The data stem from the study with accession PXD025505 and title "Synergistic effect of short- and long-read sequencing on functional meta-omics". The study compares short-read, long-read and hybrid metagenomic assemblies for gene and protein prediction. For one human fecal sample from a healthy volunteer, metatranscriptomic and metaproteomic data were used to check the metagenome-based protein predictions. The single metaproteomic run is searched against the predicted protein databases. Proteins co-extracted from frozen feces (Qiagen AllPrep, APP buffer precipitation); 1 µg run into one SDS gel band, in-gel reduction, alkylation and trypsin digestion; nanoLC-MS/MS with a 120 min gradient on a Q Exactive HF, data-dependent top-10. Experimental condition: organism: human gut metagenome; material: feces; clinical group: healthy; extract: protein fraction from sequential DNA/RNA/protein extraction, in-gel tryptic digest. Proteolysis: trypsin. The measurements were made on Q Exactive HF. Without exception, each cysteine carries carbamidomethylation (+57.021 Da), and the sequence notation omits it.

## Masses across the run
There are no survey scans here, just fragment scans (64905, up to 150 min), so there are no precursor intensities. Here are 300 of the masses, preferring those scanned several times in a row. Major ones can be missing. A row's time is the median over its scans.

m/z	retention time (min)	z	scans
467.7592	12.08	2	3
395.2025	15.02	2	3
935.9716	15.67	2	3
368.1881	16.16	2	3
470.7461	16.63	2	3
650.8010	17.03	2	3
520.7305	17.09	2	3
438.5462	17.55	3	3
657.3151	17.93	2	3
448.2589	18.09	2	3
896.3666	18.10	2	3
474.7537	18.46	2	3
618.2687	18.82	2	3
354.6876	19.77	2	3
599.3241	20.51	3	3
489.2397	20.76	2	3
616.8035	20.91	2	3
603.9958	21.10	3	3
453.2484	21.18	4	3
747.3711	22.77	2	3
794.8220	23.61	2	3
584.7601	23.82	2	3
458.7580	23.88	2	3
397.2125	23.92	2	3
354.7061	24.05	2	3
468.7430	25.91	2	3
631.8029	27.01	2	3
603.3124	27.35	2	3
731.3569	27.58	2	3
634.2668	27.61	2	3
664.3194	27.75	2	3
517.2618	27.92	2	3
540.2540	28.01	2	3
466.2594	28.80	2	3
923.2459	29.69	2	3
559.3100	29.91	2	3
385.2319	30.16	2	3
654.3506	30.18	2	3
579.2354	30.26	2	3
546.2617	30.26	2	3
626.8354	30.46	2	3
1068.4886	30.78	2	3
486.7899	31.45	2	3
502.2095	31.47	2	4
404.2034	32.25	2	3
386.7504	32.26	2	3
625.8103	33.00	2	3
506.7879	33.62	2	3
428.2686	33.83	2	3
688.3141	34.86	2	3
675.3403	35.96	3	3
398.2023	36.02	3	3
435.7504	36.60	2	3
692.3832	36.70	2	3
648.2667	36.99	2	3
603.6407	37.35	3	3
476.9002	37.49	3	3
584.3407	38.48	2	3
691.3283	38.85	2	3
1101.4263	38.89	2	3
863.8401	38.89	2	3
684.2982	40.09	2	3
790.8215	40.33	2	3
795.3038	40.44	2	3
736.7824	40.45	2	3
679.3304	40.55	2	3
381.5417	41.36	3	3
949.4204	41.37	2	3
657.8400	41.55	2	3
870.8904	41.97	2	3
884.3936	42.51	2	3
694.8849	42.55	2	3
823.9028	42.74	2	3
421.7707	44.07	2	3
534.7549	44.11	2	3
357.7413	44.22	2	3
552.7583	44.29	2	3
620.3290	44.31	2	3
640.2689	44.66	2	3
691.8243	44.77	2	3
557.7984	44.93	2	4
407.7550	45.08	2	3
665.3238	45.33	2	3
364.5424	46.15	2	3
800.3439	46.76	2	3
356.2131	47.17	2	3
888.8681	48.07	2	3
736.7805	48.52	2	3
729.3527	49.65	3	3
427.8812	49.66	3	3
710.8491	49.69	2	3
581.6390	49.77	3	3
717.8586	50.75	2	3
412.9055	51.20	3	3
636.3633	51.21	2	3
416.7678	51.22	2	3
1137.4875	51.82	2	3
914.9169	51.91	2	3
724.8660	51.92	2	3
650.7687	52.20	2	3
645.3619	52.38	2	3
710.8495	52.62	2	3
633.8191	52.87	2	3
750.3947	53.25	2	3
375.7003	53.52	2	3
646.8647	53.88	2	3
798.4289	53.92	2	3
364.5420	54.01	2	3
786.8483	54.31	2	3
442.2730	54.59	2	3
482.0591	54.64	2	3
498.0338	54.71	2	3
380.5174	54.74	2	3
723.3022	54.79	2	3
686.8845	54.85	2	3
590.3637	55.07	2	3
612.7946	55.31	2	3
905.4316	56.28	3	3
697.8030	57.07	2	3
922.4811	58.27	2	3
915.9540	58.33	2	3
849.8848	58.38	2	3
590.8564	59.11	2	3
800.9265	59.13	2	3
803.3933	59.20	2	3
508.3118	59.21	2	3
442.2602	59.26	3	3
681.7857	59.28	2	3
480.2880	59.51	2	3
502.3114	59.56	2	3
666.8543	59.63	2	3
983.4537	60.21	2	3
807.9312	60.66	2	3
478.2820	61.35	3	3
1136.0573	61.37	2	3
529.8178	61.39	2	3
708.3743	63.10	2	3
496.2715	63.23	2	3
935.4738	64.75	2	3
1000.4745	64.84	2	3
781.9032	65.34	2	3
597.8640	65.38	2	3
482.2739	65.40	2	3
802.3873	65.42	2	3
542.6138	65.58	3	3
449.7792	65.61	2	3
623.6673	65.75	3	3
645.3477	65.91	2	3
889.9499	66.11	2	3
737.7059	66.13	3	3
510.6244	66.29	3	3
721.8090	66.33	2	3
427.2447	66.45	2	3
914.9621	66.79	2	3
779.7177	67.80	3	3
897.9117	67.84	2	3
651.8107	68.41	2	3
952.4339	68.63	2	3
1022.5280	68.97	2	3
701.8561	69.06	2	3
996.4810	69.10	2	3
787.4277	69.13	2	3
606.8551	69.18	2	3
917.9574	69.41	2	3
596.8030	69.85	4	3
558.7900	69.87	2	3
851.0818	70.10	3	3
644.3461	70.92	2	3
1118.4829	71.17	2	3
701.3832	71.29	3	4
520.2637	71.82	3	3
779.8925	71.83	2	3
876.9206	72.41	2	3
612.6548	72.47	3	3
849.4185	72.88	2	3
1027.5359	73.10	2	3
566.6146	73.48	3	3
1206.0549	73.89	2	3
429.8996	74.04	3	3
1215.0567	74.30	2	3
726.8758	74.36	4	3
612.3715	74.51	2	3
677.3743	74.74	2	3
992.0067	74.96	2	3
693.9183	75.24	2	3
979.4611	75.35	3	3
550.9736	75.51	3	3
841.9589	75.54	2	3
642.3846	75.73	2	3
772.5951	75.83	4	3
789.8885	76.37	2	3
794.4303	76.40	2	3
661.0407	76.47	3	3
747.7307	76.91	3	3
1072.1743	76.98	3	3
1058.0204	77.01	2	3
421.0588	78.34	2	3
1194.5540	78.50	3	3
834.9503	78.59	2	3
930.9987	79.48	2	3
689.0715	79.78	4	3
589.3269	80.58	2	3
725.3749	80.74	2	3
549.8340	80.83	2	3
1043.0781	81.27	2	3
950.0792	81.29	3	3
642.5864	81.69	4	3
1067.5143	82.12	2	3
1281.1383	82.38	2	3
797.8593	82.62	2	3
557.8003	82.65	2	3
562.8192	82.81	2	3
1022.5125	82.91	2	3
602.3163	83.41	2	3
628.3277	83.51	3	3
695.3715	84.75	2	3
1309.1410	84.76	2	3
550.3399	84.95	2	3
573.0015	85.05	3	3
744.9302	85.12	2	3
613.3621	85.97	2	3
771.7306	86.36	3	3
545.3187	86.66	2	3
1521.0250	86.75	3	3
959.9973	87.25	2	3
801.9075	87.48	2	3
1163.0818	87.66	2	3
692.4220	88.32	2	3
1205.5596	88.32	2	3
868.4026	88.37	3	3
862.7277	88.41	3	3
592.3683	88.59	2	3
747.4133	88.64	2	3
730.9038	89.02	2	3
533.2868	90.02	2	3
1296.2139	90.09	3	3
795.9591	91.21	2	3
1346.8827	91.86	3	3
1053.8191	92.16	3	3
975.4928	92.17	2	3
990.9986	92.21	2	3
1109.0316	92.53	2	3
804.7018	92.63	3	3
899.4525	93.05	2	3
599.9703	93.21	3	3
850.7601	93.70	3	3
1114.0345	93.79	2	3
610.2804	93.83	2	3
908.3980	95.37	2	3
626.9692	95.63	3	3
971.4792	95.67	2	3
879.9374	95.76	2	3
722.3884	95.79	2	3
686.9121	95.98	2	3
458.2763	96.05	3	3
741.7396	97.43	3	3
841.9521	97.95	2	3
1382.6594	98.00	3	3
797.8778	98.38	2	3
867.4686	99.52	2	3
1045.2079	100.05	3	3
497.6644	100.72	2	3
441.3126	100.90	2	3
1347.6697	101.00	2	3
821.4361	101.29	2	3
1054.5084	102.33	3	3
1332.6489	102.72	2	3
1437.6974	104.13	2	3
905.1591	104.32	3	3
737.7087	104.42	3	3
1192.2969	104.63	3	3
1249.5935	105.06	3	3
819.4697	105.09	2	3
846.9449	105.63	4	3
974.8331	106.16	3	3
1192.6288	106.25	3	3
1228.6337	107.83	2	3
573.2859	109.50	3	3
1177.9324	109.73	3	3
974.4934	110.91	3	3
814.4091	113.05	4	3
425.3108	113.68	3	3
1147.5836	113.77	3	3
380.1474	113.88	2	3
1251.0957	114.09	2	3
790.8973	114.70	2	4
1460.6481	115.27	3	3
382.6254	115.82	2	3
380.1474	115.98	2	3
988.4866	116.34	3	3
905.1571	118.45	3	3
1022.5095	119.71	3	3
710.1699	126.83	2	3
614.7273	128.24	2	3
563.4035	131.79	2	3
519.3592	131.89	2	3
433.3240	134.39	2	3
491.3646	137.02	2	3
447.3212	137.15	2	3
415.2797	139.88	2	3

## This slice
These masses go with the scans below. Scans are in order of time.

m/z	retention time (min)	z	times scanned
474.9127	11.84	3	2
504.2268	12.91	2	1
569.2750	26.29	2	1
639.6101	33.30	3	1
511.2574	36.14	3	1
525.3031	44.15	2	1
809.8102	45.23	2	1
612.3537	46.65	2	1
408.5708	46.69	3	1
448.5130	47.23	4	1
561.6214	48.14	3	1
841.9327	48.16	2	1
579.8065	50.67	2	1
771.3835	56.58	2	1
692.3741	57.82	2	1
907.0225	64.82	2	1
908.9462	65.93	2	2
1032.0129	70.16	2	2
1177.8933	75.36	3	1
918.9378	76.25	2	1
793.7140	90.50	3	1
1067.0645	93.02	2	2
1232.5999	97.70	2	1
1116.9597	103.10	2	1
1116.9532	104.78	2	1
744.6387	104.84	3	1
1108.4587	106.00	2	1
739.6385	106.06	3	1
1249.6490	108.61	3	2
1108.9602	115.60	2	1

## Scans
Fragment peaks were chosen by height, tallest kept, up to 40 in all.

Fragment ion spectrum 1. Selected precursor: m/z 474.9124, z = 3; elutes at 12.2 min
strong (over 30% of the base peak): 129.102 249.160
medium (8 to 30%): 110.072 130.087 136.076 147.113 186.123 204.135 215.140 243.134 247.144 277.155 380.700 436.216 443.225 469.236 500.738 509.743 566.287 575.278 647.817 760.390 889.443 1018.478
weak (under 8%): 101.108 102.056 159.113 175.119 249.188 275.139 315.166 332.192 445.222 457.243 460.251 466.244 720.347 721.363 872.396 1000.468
Explained peaks:
147.113: y1+ +K
204.135: y2+ +G
332.192: y3+ +Q
460.251: y4+ +Q
575.278: y5+ +D
760.390: y7+ +GK
380.700: y7++
889.443: y8+ +E
445.222: y8++
1018.478: y9+ +E
509.743: y9++
566.287: y10++ +I
647.817: y11++ +Y
129.102: y1-H2O+
130.087: y1-NH3+
186.123: y2-H2O+
315.166: y3-NH3+
443.225: y4-NH3+
436.216: y8-H2O++
1000.468: y9-H2O+
500.738: y9-H2O++
275.139: b2-NH3+
101.108: a1+
469.236: parent-NH3+++
215.140: internal-IE-CO
243.134: internal-IE
249.160: internal-YI-CO
277.155: internal-YI
102.056: imm E
136.076: imm Y
ID: KYIEEGKDQQGK - secure

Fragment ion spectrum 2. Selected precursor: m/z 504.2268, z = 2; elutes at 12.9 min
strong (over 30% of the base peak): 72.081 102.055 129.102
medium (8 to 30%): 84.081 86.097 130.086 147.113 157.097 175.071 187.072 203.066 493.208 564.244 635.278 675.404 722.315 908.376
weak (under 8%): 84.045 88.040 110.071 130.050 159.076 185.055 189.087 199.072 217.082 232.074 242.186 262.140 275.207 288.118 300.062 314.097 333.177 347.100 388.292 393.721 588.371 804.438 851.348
Explained peaks:
147.113: y1+ +K
262.140: y2+ +D
333.177: y3+ +A
493.208: y4+ +C
564.244: y5+ +A
635.278: y6+ +A
722.315: y7+ +S
851.348: y8+ +E
908.376: y9+ +G
157.097: b2+ +VG
130.086: y1-NH3+
129.102: a2+
159.076: internal-SA
187.072: internal-GE
189.087: internal-ES-CO
199.072: internal-ES-H2O
217.082: internal-ES
232.074: internal-AC
288.118: internal-ESA
347.100: internal-CAD
72.081: imm V
84.045: imm E-H2O
84.081: imm K-NH3
88.040: imm D
102.055: imm E
ID: VGESAACADK - secure

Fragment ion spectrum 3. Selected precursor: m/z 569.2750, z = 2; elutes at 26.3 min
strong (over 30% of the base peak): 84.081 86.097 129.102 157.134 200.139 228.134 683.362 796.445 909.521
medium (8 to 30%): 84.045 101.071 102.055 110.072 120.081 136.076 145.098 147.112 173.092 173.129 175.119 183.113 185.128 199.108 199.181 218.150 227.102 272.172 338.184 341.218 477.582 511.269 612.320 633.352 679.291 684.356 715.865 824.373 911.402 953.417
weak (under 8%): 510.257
Explained peaks:
147.112: y1+ +K
218.150: y2+ +A
510.257: y4+ +YE
824.373: y8+
953.417: y9+ +E
185.128: b2+ +AL
129.102: y1-H2O+
200.139: y2-H2O+
157.134: a2+
84.045: imm E-H2O
84.081: imm K-NH3
86.097: imm L/I
102.055: imm E
136.076: imm Y
ID: ALEGDAAYEAK - secure

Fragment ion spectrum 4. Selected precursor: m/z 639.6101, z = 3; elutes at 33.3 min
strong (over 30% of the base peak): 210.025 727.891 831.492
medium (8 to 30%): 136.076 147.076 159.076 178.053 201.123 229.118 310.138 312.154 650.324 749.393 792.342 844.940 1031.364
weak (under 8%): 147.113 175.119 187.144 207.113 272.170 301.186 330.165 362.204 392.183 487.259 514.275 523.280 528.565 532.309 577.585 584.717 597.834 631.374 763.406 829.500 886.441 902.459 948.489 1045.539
Explained peaks:
175.119: y1+ +R
272.170: y2+ +P
487.259: y4+ +NT
650.324: y5+ +Y
749.393: y6+ +V
886.441: y7+ +H
792.342: y14++
528.565: y14+++
577.585: y15+++ +F
1031.364: b10+
584.717: b11++ +H
159.076: a2+
136.076: imm Y
ID: DAFGSHDDADHVYNTPR - probable

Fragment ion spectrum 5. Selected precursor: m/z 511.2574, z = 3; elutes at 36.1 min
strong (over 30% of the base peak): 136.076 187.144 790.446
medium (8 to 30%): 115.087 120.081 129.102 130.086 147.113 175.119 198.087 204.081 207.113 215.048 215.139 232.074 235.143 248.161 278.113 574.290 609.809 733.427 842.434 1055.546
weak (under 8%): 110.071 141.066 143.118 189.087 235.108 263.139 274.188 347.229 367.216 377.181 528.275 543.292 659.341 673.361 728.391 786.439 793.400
Explained peaks: nothing assigned
ID: unknown

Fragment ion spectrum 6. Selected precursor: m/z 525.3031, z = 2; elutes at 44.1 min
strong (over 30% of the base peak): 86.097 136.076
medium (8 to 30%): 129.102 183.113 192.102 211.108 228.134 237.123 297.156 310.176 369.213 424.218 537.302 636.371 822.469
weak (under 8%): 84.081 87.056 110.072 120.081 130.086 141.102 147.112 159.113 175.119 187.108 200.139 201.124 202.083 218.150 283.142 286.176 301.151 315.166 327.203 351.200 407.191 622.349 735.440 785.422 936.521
Explained peaks:
147.112: y1+ +K
310.176: y2+ +Y
424.218: y3+ +N
537.302: y4+ +L
636.371: y5+ +V
735.440: y6+ +V
822.469: y7+ +S
936.521: y8+ +N
228.134: b2+ +LN
315.166: b3+ +S
129.102: y1-H2O+
130.086: y1-NH3+
407.191: y3-NH3+
211.108: b2-NH3+
297.156: b3-H2O+
200.139: a2+
159.113: internal-SV-CO
187.108: internal-SV
202.083: internal-NS
283.142: internal-NSV-H2O
286.176: internal-SVV
301.151: internal-NSV
327.203: internal-VLN
84.081: imm K-NH3
86.097: imm L/I
87.056: imm N
136.076: imm Y
ID: LNSVVLNYK - secure

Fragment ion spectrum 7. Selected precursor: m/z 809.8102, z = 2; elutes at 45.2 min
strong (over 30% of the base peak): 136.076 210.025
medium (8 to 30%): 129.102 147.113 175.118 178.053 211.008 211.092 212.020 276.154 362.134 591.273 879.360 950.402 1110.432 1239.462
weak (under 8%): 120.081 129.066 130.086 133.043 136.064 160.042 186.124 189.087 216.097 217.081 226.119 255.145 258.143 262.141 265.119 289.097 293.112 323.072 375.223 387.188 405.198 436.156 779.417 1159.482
Explained peaks:
147.113: y1+ +K
276.154: y2+ +E
405.198: y3+ +E
591.273: y4+ +W
879.360: y6+ +CQ
950.402: y7+ +A
1110.432: y8+ +C
1239.462: y9+ +E
217.081: b2+ +DT
129.102: y1-H2O+
130.086: y1-NH3+
258.143: y2-H2O+
387.188: y3-H2O+
362.134: b3-H2O+
189.087: a2+
265.119: internal-TY
289.097: internal-CQ
293.112: internal-YE
133.043: imm C(cam)
136.076: imm Y
ID: DTYECACQWEEK - secure

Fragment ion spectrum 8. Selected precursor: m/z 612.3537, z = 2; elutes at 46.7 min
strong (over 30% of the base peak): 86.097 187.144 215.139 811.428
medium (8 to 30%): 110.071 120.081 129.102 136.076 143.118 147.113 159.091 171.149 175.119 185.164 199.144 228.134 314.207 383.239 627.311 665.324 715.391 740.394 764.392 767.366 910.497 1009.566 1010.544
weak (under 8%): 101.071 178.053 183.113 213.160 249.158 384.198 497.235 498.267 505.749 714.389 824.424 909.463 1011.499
Explained peaks:
147.113: y1+ +K
383.239: y3+ +HV
498.267: y4+ +D
627.311: y5+ +E
740.394: y6+ +I
811.428: y7+ +A
910.497: y8+ +V
1009.566: y9+ +V
215.139: b2+ +TI
314.207: b3+ +V
129.102: y1-H2O+
187.144: a2+
171.149: internal-VV-CO
185.164: internal-IV-CO
199.144: internal-VV
213.160: internal-IV
86.097: imm L/I
110.071: imm H
ID: TIVVAIEDHVK - secure

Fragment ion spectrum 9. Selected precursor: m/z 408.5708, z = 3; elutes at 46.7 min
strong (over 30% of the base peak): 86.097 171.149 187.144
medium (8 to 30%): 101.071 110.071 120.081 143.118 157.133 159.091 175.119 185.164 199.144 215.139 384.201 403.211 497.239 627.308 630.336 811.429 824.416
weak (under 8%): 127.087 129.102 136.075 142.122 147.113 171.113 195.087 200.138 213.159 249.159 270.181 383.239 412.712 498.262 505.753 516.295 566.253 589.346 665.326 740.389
The same neutral mass as scan 8, in a different charge state and at about the same time. Shared peaks include scan 8's b2+, y1+, y3+, y4+, y5+, y6+ and y7+.
Explained peaks:
147.113: y1+ +K
383.239: y3+ +HV
498.262: y4+ +D
627.308: y5+ +E
740.389: y6+ +I
811.429: y7+ +A
215.139: b2+ +TI
129.102: y1-H2O+
187.144: a2+
143.118: internal-VA-CO
171.113: internal-VA
171.149: internal-VV-CO
185.164: internal-IV-CO
199.144: internal-VV
213.159: internal-IV
270.181: internal-VVA
86.097: imm L/I
110.071: imm H
ID: TIVVAIEDHVK - secure

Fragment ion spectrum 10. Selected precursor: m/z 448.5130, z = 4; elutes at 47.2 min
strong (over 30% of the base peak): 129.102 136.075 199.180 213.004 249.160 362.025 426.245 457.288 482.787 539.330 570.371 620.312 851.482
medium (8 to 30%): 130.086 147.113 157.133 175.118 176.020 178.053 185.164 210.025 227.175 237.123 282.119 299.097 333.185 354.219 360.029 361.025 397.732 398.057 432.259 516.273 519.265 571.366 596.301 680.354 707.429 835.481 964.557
Explained peaks:
147.113: y1+ +K
457.288: y4+ +GRP
570.371: y5+ +L
707.429: y6+ +H
354.219: y6++
397.732: y7++ +S
851.482: y8+ +G
426.245: y8++
482.787: y9++ +I
539.330: y10++ +I
227.175: b2+ +IL
129.102: y1-H2O+
130.086: y1-NH3+
596.301: b7-H2O+
199.180: a2+
282.119: internal-GSH
ID: ILADGGSVIIGSHLGRPK picked at isotope +1 - secure

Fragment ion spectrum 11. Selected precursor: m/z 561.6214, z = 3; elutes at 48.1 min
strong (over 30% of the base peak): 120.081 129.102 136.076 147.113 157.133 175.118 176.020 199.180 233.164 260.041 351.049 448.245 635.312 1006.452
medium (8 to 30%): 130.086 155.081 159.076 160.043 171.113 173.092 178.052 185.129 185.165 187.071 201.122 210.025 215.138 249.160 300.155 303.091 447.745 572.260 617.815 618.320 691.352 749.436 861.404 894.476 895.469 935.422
Explained peaks:
175.118: y1+ +R
635.312: y5+
935.422: y8+ +NGE
1006.452: y9+ +A
572.260: y10++ +H
185.129: b2+ +AL
157.133: a2+
136.076: imm Y
ID: ALEILHANGEPEAYR - probable

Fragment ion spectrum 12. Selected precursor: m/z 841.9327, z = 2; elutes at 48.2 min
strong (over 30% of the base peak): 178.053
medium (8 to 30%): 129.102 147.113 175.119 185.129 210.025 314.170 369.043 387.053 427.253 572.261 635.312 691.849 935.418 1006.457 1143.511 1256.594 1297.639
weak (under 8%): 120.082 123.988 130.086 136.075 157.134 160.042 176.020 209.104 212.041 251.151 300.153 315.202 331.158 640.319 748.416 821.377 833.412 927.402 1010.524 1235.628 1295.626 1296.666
Same neutral mass as scan 11, in a different charge state and at about the same time. Recurring here: scan 11's b2+, y1+, y5+, y8+, y9+ and y10++.
Explained peaks:
175.119: y1+ +R
635.312: y5+
821.377: y7+ +GE
935.418: y8+ +N
1006.457: y9+ +A
1143.511: y10+ +H
572.261: y10++
1256.594: y11+ +L
185.129: b2+ +AL
314.170: b3+ +E
427.253: b4+ +I
157.134: a2+
833.412: parent-NH3++
136.075: imm Y
ID: ALEILHANGEPEAYR - secure

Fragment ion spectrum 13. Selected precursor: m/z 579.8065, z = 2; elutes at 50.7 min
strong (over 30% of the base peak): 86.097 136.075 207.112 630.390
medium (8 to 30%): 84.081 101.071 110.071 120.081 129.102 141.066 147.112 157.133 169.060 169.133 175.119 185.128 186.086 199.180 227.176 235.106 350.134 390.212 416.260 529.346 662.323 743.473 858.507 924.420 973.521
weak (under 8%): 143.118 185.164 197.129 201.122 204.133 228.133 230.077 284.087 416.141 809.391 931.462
Explained peaks:
175.119: y1+ +R
416.260: y3+ +QL
529.346: y4+ +L
630.390: y5+ +T
743.473: y6+ +I
858.507: y7+ +D
973.521: y8+ +D
186.086: b2+ +AN
416.141: b4+ +DD
169.060: b2-NH3+
284.087: b3-NH3+
86.097: imm L/I
101.071: imm Q
ID: ANDDITLQLR - probable

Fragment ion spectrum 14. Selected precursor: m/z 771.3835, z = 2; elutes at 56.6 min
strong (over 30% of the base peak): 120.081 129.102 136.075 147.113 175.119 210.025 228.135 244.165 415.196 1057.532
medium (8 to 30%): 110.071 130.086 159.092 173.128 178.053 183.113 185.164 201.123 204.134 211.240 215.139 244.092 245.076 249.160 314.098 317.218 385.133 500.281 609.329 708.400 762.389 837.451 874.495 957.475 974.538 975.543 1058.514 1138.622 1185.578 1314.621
Explained peaks:
175.119: y1+ +R
609.329: y5+
708.400: y6+ +V
837.451: y7+ +E
1057.532: y9+ +GY
1185.578: y10+ +Q
1314.621: y11+ +E
228.135: b2+ +IN
762.389: parent-H2O++
136.075: imm Y
ID: INEQGYEVYSLAR - secure

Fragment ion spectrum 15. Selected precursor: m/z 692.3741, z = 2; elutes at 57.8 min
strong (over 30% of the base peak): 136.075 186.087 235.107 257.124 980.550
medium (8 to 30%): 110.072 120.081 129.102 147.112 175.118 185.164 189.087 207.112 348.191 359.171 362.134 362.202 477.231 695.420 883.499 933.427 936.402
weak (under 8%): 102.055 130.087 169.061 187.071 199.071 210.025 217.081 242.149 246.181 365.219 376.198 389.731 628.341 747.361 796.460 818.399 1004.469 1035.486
Explained peaks:
175.118: y1+ +R
695.420: y6+
796.460: y7+ +T
883.499: y8+ +S
980.550: y9+ +P
186.087: b2+ +AN
257.124: b3+ +A
389.731: y7-H2O++
169.061: b2-NH3+
189.087: internal-ST
120.081: imm F
ID: ANAFPSTPVNPLR - secure

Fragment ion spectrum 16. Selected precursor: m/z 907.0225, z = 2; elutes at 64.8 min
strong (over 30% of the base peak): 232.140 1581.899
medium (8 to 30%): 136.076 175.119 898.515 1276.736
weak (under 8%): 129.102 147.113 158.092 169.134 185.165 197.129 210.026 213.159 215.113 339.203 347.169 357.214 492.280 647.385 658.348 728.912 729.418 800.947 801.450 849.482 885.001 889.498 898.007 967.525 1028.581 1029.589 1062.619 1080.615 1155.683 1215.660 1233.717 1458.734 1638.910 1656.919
Explained peaks:
175.119: y1+ +R
232.140: y2+ +G
347.169: y3+ +D
658.348: y6+ +PTI
647.385: y12++
728.912: y13++ +Y
800.947: y15++ +GS
213.159: b2+ +LV
357.214: b4+ +GS
1155.683: b11+
1581.899: b15+
1638.910: b16+ +G
158.092: y1-NH3+
215.113: y2-NH3+
967.525: y9-NH3+
1080.615: y10-NH3+
1276.736: y12-NH3+
339.203: b4-H2O+
185.165: a2+
898.007: parent-H2O++
898.515: parent-NH3++
169.134: internal-PV-CO
197.129: internal-PV
136.076: imm Y
ID: LVGSYPVIGIRPTIDGR - probable

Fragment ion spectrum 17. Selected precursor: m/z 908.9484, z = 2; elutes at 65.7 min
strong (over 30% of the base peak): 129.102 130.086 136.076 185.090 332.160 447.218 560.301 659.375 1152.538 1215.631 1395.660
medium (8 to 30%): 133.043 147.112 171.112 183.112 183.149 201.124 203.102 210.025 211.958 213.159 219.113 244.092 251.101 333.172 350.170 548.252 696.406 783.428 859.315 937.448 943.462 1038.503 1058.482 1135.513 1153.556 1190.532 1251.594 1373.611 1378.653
Explained peaks:
147.112: y1+ +K
333.172: y3+ +AD
447.218: y4+ +N
560.301: y5+ +L
659.375: y6+ +V
937.448: y8+ +YD
1038.503: y9+ +T
1152.538: y10+ +N
1251.594: y11+ +V
1395.660: y13+ +GS
203.102: b2+ +TT
350.170: b3+ +F
129.102: y1-H2O+
130.086: y1-NH3+
1135.513: y10-NH3+
1378.653: y13-NH3+
185.090: b2-H2O+
332.160: b3-H2O+
213.159: internal-VL
219.113: internal-FA
136.076: imm Y
ID: TTFAGSVNTYDVLNADK picked at isotope +1 - secure

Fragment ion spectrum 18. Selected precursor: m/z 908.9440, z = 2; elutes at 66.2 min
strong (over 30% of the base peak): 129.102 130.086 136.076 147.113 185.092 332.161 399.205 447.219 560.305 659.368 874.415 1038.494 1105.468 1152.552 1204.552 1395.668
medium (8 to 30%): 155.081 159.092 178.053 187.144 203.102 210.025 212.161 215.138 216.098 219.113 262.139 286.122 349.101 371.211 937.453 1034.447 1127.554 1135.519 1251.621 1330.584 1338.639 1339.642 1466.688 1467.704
Explained peaks:
147.113: y1+ +K
262.139: y2+ +D
447.219: y4+ +NA
560.305: y5+ +L
659.368: y6+ +V
937.453: y8+ +YD
1038.494: y9+ +T
1152.552: y10+ +N
1251.621: y11+ +V
1338.639: y12+ +S
1395.668: y13+ +G
1466.688: y14+ +A
203.102: b2+ +TT
129.102: y1-H2O+
130.086: y1-NH3+
1135.519: y10-NH3+
185.092: b2-H2O+
332.161: b3-H2O+
216.098: internal-NT
219.113: internal-FA
136.076: imm Y
1339.642: y12+ 13C
1467.704: y14+ 13C
ID: TTFAGSVNTYDVLNADK picked at isotope +1 - secure

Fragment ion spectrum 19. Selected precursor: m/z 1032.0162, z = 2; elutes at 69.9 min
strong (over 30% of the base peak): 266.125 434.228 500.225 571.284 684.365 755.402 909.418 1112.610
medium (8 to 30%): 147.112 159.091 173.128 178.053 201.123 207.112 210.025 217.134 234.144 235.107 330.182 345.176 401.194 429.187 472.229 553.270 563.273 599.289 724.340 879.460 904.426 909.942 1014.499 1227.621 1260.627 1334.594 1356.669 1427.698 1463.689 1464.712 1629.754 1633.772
Explained peaks:
147.112: y1+ +K
234.144: y2+ +S
434.228: y4+ +AE
571.284: y5+ +H
684.365: y6+ +I
755.402: y7+ +A
1112.610: y10+ +PFI
1227.621: y11+ +D
1356.669: y12+ +E
1427.698: y13+ +A
235.107: b2+ +FS
345.176: y3-H2O+
553.270: y5-H2O+
330.182: b3-H2O+
207.112: a2+
173.128: internal-SI-CO
201.123: internal-SI
ID: FSISNSAEDPFIAIHAESK - secure

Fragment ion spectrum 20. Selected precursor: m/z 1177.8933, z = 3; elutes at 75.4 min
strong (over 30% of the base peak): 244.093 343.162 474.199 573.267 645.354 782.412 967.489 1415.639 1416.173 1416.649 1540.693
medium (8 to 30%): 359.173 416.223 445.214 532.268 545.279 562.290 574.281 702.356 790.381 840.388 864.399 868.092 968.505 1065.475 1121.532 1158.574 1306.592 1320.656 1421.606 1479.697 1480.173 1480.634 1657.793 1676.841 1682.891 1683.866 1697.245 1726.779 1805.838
Explained peaks:
532.268: y5+
645.354: y6+ +L
782.412: y7+ +H
967.489: y9+ +GQ
1726.779: y15+
1415.639: y25++
1479.697: y26++ +K
359.173: b3+ +MVQ
474.199: b4+ +D
573.267: b5+ +V
1320.656: y12-H2O+
343.162: internal-VQD
ID: MVQDVKPGGVFMINCQWSDEELGQHLNAEAK picked at isotope +1 - probable

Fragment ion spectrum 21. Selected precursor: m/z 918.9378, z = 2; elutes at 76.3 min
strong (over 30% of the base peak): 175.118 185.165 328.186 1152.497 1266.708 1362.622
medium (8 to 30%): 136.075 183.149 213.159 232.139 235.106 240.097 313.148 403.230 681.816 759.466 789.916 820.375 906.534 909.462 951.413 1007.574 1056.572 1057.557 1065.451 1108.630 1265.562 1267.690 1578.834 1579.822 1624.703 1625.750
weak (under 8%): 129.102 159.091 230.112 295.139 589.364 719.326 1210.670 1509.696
Explained peaks:
175.118: y1+ +R
403.230: y3+ +ID
719.326: y6+ +NSD
820.375: y7+ +T
951.413: y8+ +M
1065.451: y9+ +N
1152.497: y10+ +S
1265.562: y11+ +I
1362.622: y12+ +P
681.816: y12++
1509.696: y13+ +F
1624.703: y14+ +D
213.159: b2+ +VI
328.186: b3+ +D
185.165: a2+
ID: VIDFPISNMTNSDIDR - probable

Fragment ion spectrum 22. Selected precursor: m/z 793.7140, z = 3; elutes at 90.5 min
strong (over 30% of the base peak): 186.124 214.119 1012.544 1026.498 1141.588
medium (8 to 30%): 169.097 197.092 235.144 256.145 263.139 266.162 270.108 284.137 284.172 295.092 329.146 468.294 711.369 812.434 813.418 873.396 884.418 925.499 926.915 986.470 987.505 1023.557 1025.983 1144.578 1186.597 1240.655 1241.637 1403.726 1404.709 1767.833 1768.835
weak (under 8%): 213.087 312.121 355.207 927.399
Explained peaks:
284.172: y2+ +HK
355.207: y3+ +A
468.294: y4+ +L
711.369: y6+ +NE
812.434: y7+ +T
925.499: y8+ +L
1012.544: y9+ +S
1141.588: y10+ +E
1240.655: y11+ +V
1403.726: y12+ +Y
1767.833: y16+
884.418: y16++
1025.983: y18++ +PW
214.119: b2+ +NV
329.146: b3+ +D
266.162: y2-H2O+
197.092: b2-NH3+
312.121: b3-NH3+
186.124: a2+
213.087: internal-DP
235.144: internal-YV-CO
256.145: internal-PW-CO
263.139: internal-YV
284.137: internal-PW
1768.835: y16+ 13C
ID: NVDPWGGSYYVESLTNELAHK - secure

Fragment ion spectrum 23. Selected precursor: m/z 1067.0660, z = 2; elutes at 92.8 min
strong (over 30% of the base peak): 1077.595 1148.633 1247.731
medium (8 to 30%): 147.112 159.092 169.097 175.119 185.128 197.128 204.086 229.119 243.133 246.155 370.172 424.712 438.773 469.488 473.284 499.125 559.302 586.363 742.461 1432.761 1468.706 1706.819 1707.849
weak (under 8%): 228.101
Explained peaks:
175.119: y1+ +R
246.155: y2+ +A
473.284: y5+ +GAV
586.363: y6+ +L
742.461: y8+ +GV
1077.595: y11+ +STF
1148.633: y12+ +A
1247.731: y13+ +V
185.128: b2+ +LA
243.133: internal-IE
ID: LAIEGGCNAVASTFGVLGAVAR - probable

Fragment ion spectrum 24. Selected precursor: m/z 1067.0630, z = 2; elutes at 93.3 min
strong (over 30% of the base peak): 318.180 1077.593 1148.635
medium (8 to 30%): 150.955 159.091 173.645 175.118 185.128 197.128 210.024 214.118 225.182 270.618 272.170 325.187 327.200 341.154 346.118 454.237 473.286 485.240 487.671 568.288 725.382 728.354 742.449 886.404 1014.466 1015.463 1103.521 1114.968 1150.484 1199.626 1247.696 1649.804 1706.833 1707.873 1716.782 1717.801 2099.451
The same precursor as scan 23. Recurring here: that scan's b2+, y1+, y5+, y8+, y11+ and y12+.
Explained peaks:
175.118: y1+ +R
473.286: y5+
742.449: y8+ +GVL
1077.593: y11+ +STF
1148.635: y12+ +A
1247.696: y13+ +V
1649.804: y17+
1706.833: y18+ +G
185.128: b2+ +LA
886.404: b9+
327.200: internal-GVLG
346.118: internal-CNA
ID: LAIEGGCNAVASTFGVLGAVAR - probable

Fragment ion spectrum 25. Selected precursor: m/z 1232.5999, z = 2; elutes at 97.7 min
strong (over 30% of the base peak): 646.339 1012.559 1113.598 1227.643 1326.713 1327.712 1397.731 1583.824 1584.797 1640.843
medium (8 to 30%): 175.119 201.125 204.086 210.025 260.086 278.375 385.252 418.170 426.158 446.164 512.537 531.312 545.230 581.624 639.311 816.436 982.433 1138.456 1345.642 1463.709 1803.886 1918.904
Explained peaks:
531.312: y5+
646.339: y6+ +D
816.436: y8+ +AV
1012.559: y10+ +PV
1113.598: y11+ +T
1227.643: y12+ +N
1326.713: y13+ +V
1397.731: y14+ +A
1583.824: y15+ +W
1640.843: y16+ +G
1803.886: y17+ +Y
260.086: b3+ +SGD
446.164: b4+ +W
545.230: b5+ +V
201.125: y2-NH3+
418.170: a4+
1327.712: y13+ 13C
ID: SGDWVDYGWAVNTPVAVDAELAK picked at isotope +1 - favoured; SGDWVDYGWAVNTPVAVDAEIAK picked at isotope +1 - outside chance
The I/L forms fit the peaks equally well.

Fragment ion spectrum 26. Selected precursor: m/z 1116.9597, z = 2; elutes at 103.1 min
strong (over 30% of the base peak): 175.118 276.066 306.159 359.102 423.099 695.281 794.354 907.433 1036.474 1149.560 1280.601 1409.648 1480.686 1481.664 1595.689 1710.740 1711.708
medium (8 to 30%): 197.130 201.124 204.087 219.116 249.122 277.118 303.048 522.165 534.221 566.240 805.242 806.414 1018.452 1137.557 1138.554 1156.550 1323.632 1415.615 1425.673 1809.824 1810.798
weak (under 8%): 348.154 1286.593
Explained peaks:
175.118: y1+ +R
306.159: y2+ +M
566.240: y4+ +ME
695.281: y5+ +E
794.354: y6+ +V
907.433: y7+ +L
1036.474: y8+ +E
1149.560: y9+ +L
1280.601: y10+ +M
1409.648: y11+ +E
1480.686: y12+ +A
1595.689: y13+ +D
1710.740: y14+ +D
1809.824: y15+ +V
276.066: b2+ +CD
423.099: b3+ +M(+15.99)
522.165: b4+ +V
1018.452: y8-H2O+
359.102: b3-CH4SO+
805.242: b7-H2O+
ID: CDM(+15.99)VDDAEMLELVEMEMR picked at isotope +1 - secure

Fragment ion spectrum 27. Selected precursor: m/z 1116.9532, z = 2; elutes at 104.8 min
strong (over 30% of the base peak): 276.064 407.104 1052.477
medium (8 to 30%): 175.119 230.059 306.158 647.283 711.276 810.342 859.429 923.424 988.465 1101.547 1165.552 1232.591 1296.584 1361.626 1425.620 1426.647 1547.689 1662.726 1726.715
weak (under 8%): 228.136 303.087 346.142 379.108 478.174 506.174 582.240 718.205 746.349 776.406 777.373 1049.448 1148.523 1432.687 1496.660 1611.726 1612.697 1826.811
Explained peaks:
175.119: y1+ +R
306.158: y2+ +M
582.240: y4+ +M(+15.99)E
711.276: y5+ +E
810.342: y6+ +V
923.424: y7+ +L
1052.477: y8+ +E
1165.552: y9+ +L
1296.584: y10+ +M
1425.620: y11+ +E
1496.660: y12+ +A
1611.726: y13+ +D
1726.715: y14+ +D
276.064: b2+ +CD
407.104: b3+ +M
506.174: b4+ +V
647.283: y5-CH4SO+
746.349: y6-CH4SO+
859.429: y7-CH4SO+
1148.523: y9-NH3+
1232.591: y10-CH4SO+
1662.726: y14-CH4SO+
718.205: b6-H2O+
379.108: a3+
478.174: a4+
346.142: internal-DMV
ID: CDMVDDAEMLELVEM(+15.99)EMR picked at isotope +1 - probable; CDMVDDAEMLELVEMEM(+15.99)R picked at isotope +1 - outside chance
The peaks do not settle the modification site.

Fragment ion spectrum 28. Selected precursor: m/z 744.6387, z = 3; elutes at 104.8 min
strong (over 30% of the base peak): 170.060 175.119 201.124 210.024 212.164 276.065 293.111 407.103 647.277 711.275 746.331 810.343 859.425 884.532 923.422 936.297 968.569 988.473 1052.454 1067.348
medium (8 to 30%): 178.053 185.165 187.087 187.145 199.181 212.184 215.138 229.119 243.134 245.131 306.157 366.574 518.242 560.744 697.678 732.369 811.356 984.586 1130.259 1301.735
Explained peaks:
175.119: y1+ +R
306.157: y2+ +M
711.275: y5+ +EM(+15.99)E
810.343: y6+ +V
923.422: y7+ +L
1052.454: y8+ +E
276.065: b2+ +CD
407.103: b3+ +M
936.297: b8+
1067.348: b9+ +M
647.277: y5-CH4SO+
859.425: y7-CH4SO+
988.473: y8-CH4SO+
ID: CDMVDDAEMLELVEM(+15.99)EMR - probable

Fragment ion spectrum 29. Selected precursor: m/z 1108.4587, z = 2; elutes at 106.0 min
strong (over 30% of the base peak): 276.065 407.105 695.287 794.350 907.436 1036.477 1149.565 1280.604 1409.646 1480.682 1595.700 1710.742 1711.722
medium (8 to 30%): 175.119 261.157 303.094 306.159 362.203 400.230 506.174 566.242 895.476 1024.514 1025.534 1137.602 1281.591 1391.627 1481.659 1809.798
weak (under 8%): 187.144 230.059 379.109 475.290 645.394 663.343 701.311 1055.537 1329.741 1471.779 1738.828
Against scan 28, this peptide measures about 15.99 Da lighter. Shared peaks include that scan's b2+, b3+, y1+ and y2+. Shifted by that mass: that scan's y5+ to 695.287, y6+ to 794.350, y7+ to 907.436, y8+ to 1036.477.
Explained peaks:
175.119: y1+ +R
306.159: y2+ +M
566.242: y4+ +ME
695.287: y5+ +E
794.350: y6+ +V
907.436: y7+ +L
1036.477: y8+ +E
1149.565: y9+ +L
1280.604: y10+ +M
1409.646: y11+ +E
1480.682: y12+ +A
1595.700: y13+ +D
1710.742: y14+ +D
1809.798: y15+ +V
276.065: b2+ +CD
407.105: b3+ +M
506.174: b4+ +V
1391.627: y11-H2O+
379.109: a3+
ID: CDMVDDAEMLELVEMEMR - secure

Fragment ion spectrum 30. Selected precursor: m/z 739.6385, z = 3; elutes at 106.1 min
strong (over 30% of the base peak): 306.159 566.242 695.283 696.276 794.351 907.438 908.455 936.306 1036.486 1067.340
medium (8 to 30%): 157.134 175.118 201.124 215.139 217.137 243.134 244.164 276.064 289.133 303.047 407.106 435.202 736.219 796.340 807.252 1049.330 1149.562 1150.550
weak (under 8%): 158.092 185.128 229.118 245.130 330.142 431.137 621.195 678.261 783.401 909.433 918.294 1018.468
Explained peaks:
175.118: y1+ +R
306.159: y2+ +M
435.202: y3+ +E
566.242: y4+ +M
695.283: y5+ +E
794.351: y6+ +V
907.438: y7+ +L
1036.486: y8+ +E
1149.562: y9+ +L
276.064: b2+ +CD
407.106: b3+ +M
621.195: b5+ +VD
736.219: b6+ +D
807.252: b7+ +A
936.306: b8+ +E
1067.340: b9+ +M
158.092: y1-NH3+
289.133: y2-NH3+
678.261: y5-NH3+
1018.468: y8-H2O+
918.294: b8-H2O+
1049.330: b9-H2O+
201.124: internal-VE-CO
215.139: internal-LE-CO
217.137: internal-ML-CO
229.118: internal-VE
243.134: internal-LE
245.130: internal-ML
431.137: internal-DDAE
ID: CDMVDDAEMLELVEMEMR picked at isotope +1 - secure

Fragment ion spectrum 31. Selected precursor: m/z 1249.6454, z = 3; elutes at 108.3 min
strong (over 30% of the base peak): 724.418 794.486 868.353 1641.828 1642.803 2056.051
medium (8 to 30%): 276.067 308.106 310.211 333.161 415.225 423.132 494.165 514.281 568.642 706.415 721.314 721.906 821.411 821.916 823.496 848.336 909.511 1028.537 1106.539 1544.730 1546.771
Explained peaks:
794.486: y8+
909.511: y9+ +N(+0.98)
1641.828: y16+
821.411: y16++
2056.051: y20+
1028.537: y20++
308.106: b2+ +FC
423.132: b3+ +D
494.165: b4+ +A
868.353: b7+ +FNI
310.211: internal-PLV
821.916: y16++ 13C
ID: FCDAFNIPLVSLVDVPGFLPGTGQEYN(+0.98)GVILHGAK picked at isotope +1 - uncertain

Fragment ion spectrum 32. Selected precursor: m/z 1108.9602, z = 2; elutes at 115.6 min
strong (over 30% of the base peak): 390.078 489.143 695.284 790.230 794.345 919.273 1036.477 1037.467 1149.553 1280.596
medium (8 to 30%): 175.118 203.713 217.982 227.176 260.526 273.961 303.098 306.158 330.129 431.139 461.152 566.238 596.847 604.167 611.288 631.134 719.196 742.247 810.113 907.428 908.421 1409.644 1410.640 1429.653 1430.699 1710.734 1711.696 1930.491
Explained peaks:
175.118: y1+ +R
306.158: y2+ +M
566.238: y4+ +ME
695.284: y5+ +E
794.345: y6+ +V
907.428: y7+ +L
1036.477: y8+ +E
1149.553: y9+ +L
1280.596: y10+ +M
1409.644: y11+ +E
1710.734: y14+ +DDA
330.129: internal-VDD
431.139: internal-DDAE
1410.640: y11+ 13C
ID: CDMVDDAEMLELVEMEMR picked at isotope +1 - secure

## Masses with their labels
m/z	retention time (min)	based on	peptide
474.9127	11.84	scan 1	KYIEEGKDQQGK
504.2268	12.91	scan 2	VGESAACADK
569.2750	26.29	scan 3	ALEGDAAYEAK
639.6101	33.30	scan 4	DAFGSHDDADHVYNTPR
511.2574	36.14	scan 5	no label
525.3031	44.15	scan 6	LNSVVLNYK
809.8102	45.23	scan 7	DTYECACQWEEK
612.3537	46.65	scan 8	TIVVAIEDHVK
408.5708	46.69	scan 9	TIVVAIEDHVK
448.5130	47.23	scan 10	ILADGGSVIIGSHLGRPK picked at isotope +1
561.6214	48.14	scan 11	ALEILHANGEPEAYR
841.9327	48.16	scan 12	ALEILHANGEPEAYR
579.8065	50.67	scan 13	ANDDITLQLR
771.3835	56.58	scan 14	INEQGYEVYSLAR
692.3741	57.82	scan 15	ANAFPSTPVNPLR
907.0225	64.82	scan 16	LVGSYPVIGIRPTIDGR
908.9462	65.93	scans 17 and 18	TTFAGSVNTYDVLNADK picked at isotope +1
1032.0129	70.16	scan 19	FSISNSAEDPFIAIHAESK
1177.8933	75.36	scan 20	MVQDVKPGGVFMINCQWSDEELGQHLNAEAK picked at isotope +1
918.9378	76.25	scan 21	VIDFPISNMTNSDIDR
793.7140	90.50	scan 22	NVDPWGGSYYVESLTNELAHK
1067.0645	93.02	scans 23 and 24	LAIEGGCNAVASTFGVLGAVAR
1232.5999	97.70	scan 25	SGDWVDYGWAVNTPVAVDAELAK picked at isotope +1 (I or L uncertain)
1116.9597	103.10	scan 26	CDM(+15.99)VDDAEMLELVEMEMR picked at isotope +1
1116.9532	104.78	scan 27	CDMVDDAEMLELVEM(+15.99)EMR picked at isotope +1 (site uncertain)
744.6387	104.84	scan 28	CDMVDDAEMLELVEM(+15.99)EMR
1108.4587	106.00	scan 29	CDMVDDAEMLELVEMEMR
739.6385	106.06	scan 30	CDMVDDAEMLELVEMEMR picked at isotope +1
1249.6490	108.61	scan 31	FCDAFNIPLVSLVDVPGFLPGTGQEYN(+0.98)GVILHGAK picked at isotope +1 (uncertain)
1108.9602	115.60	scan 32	CDMVDDAEMLELVEMEMR picked at isotope +1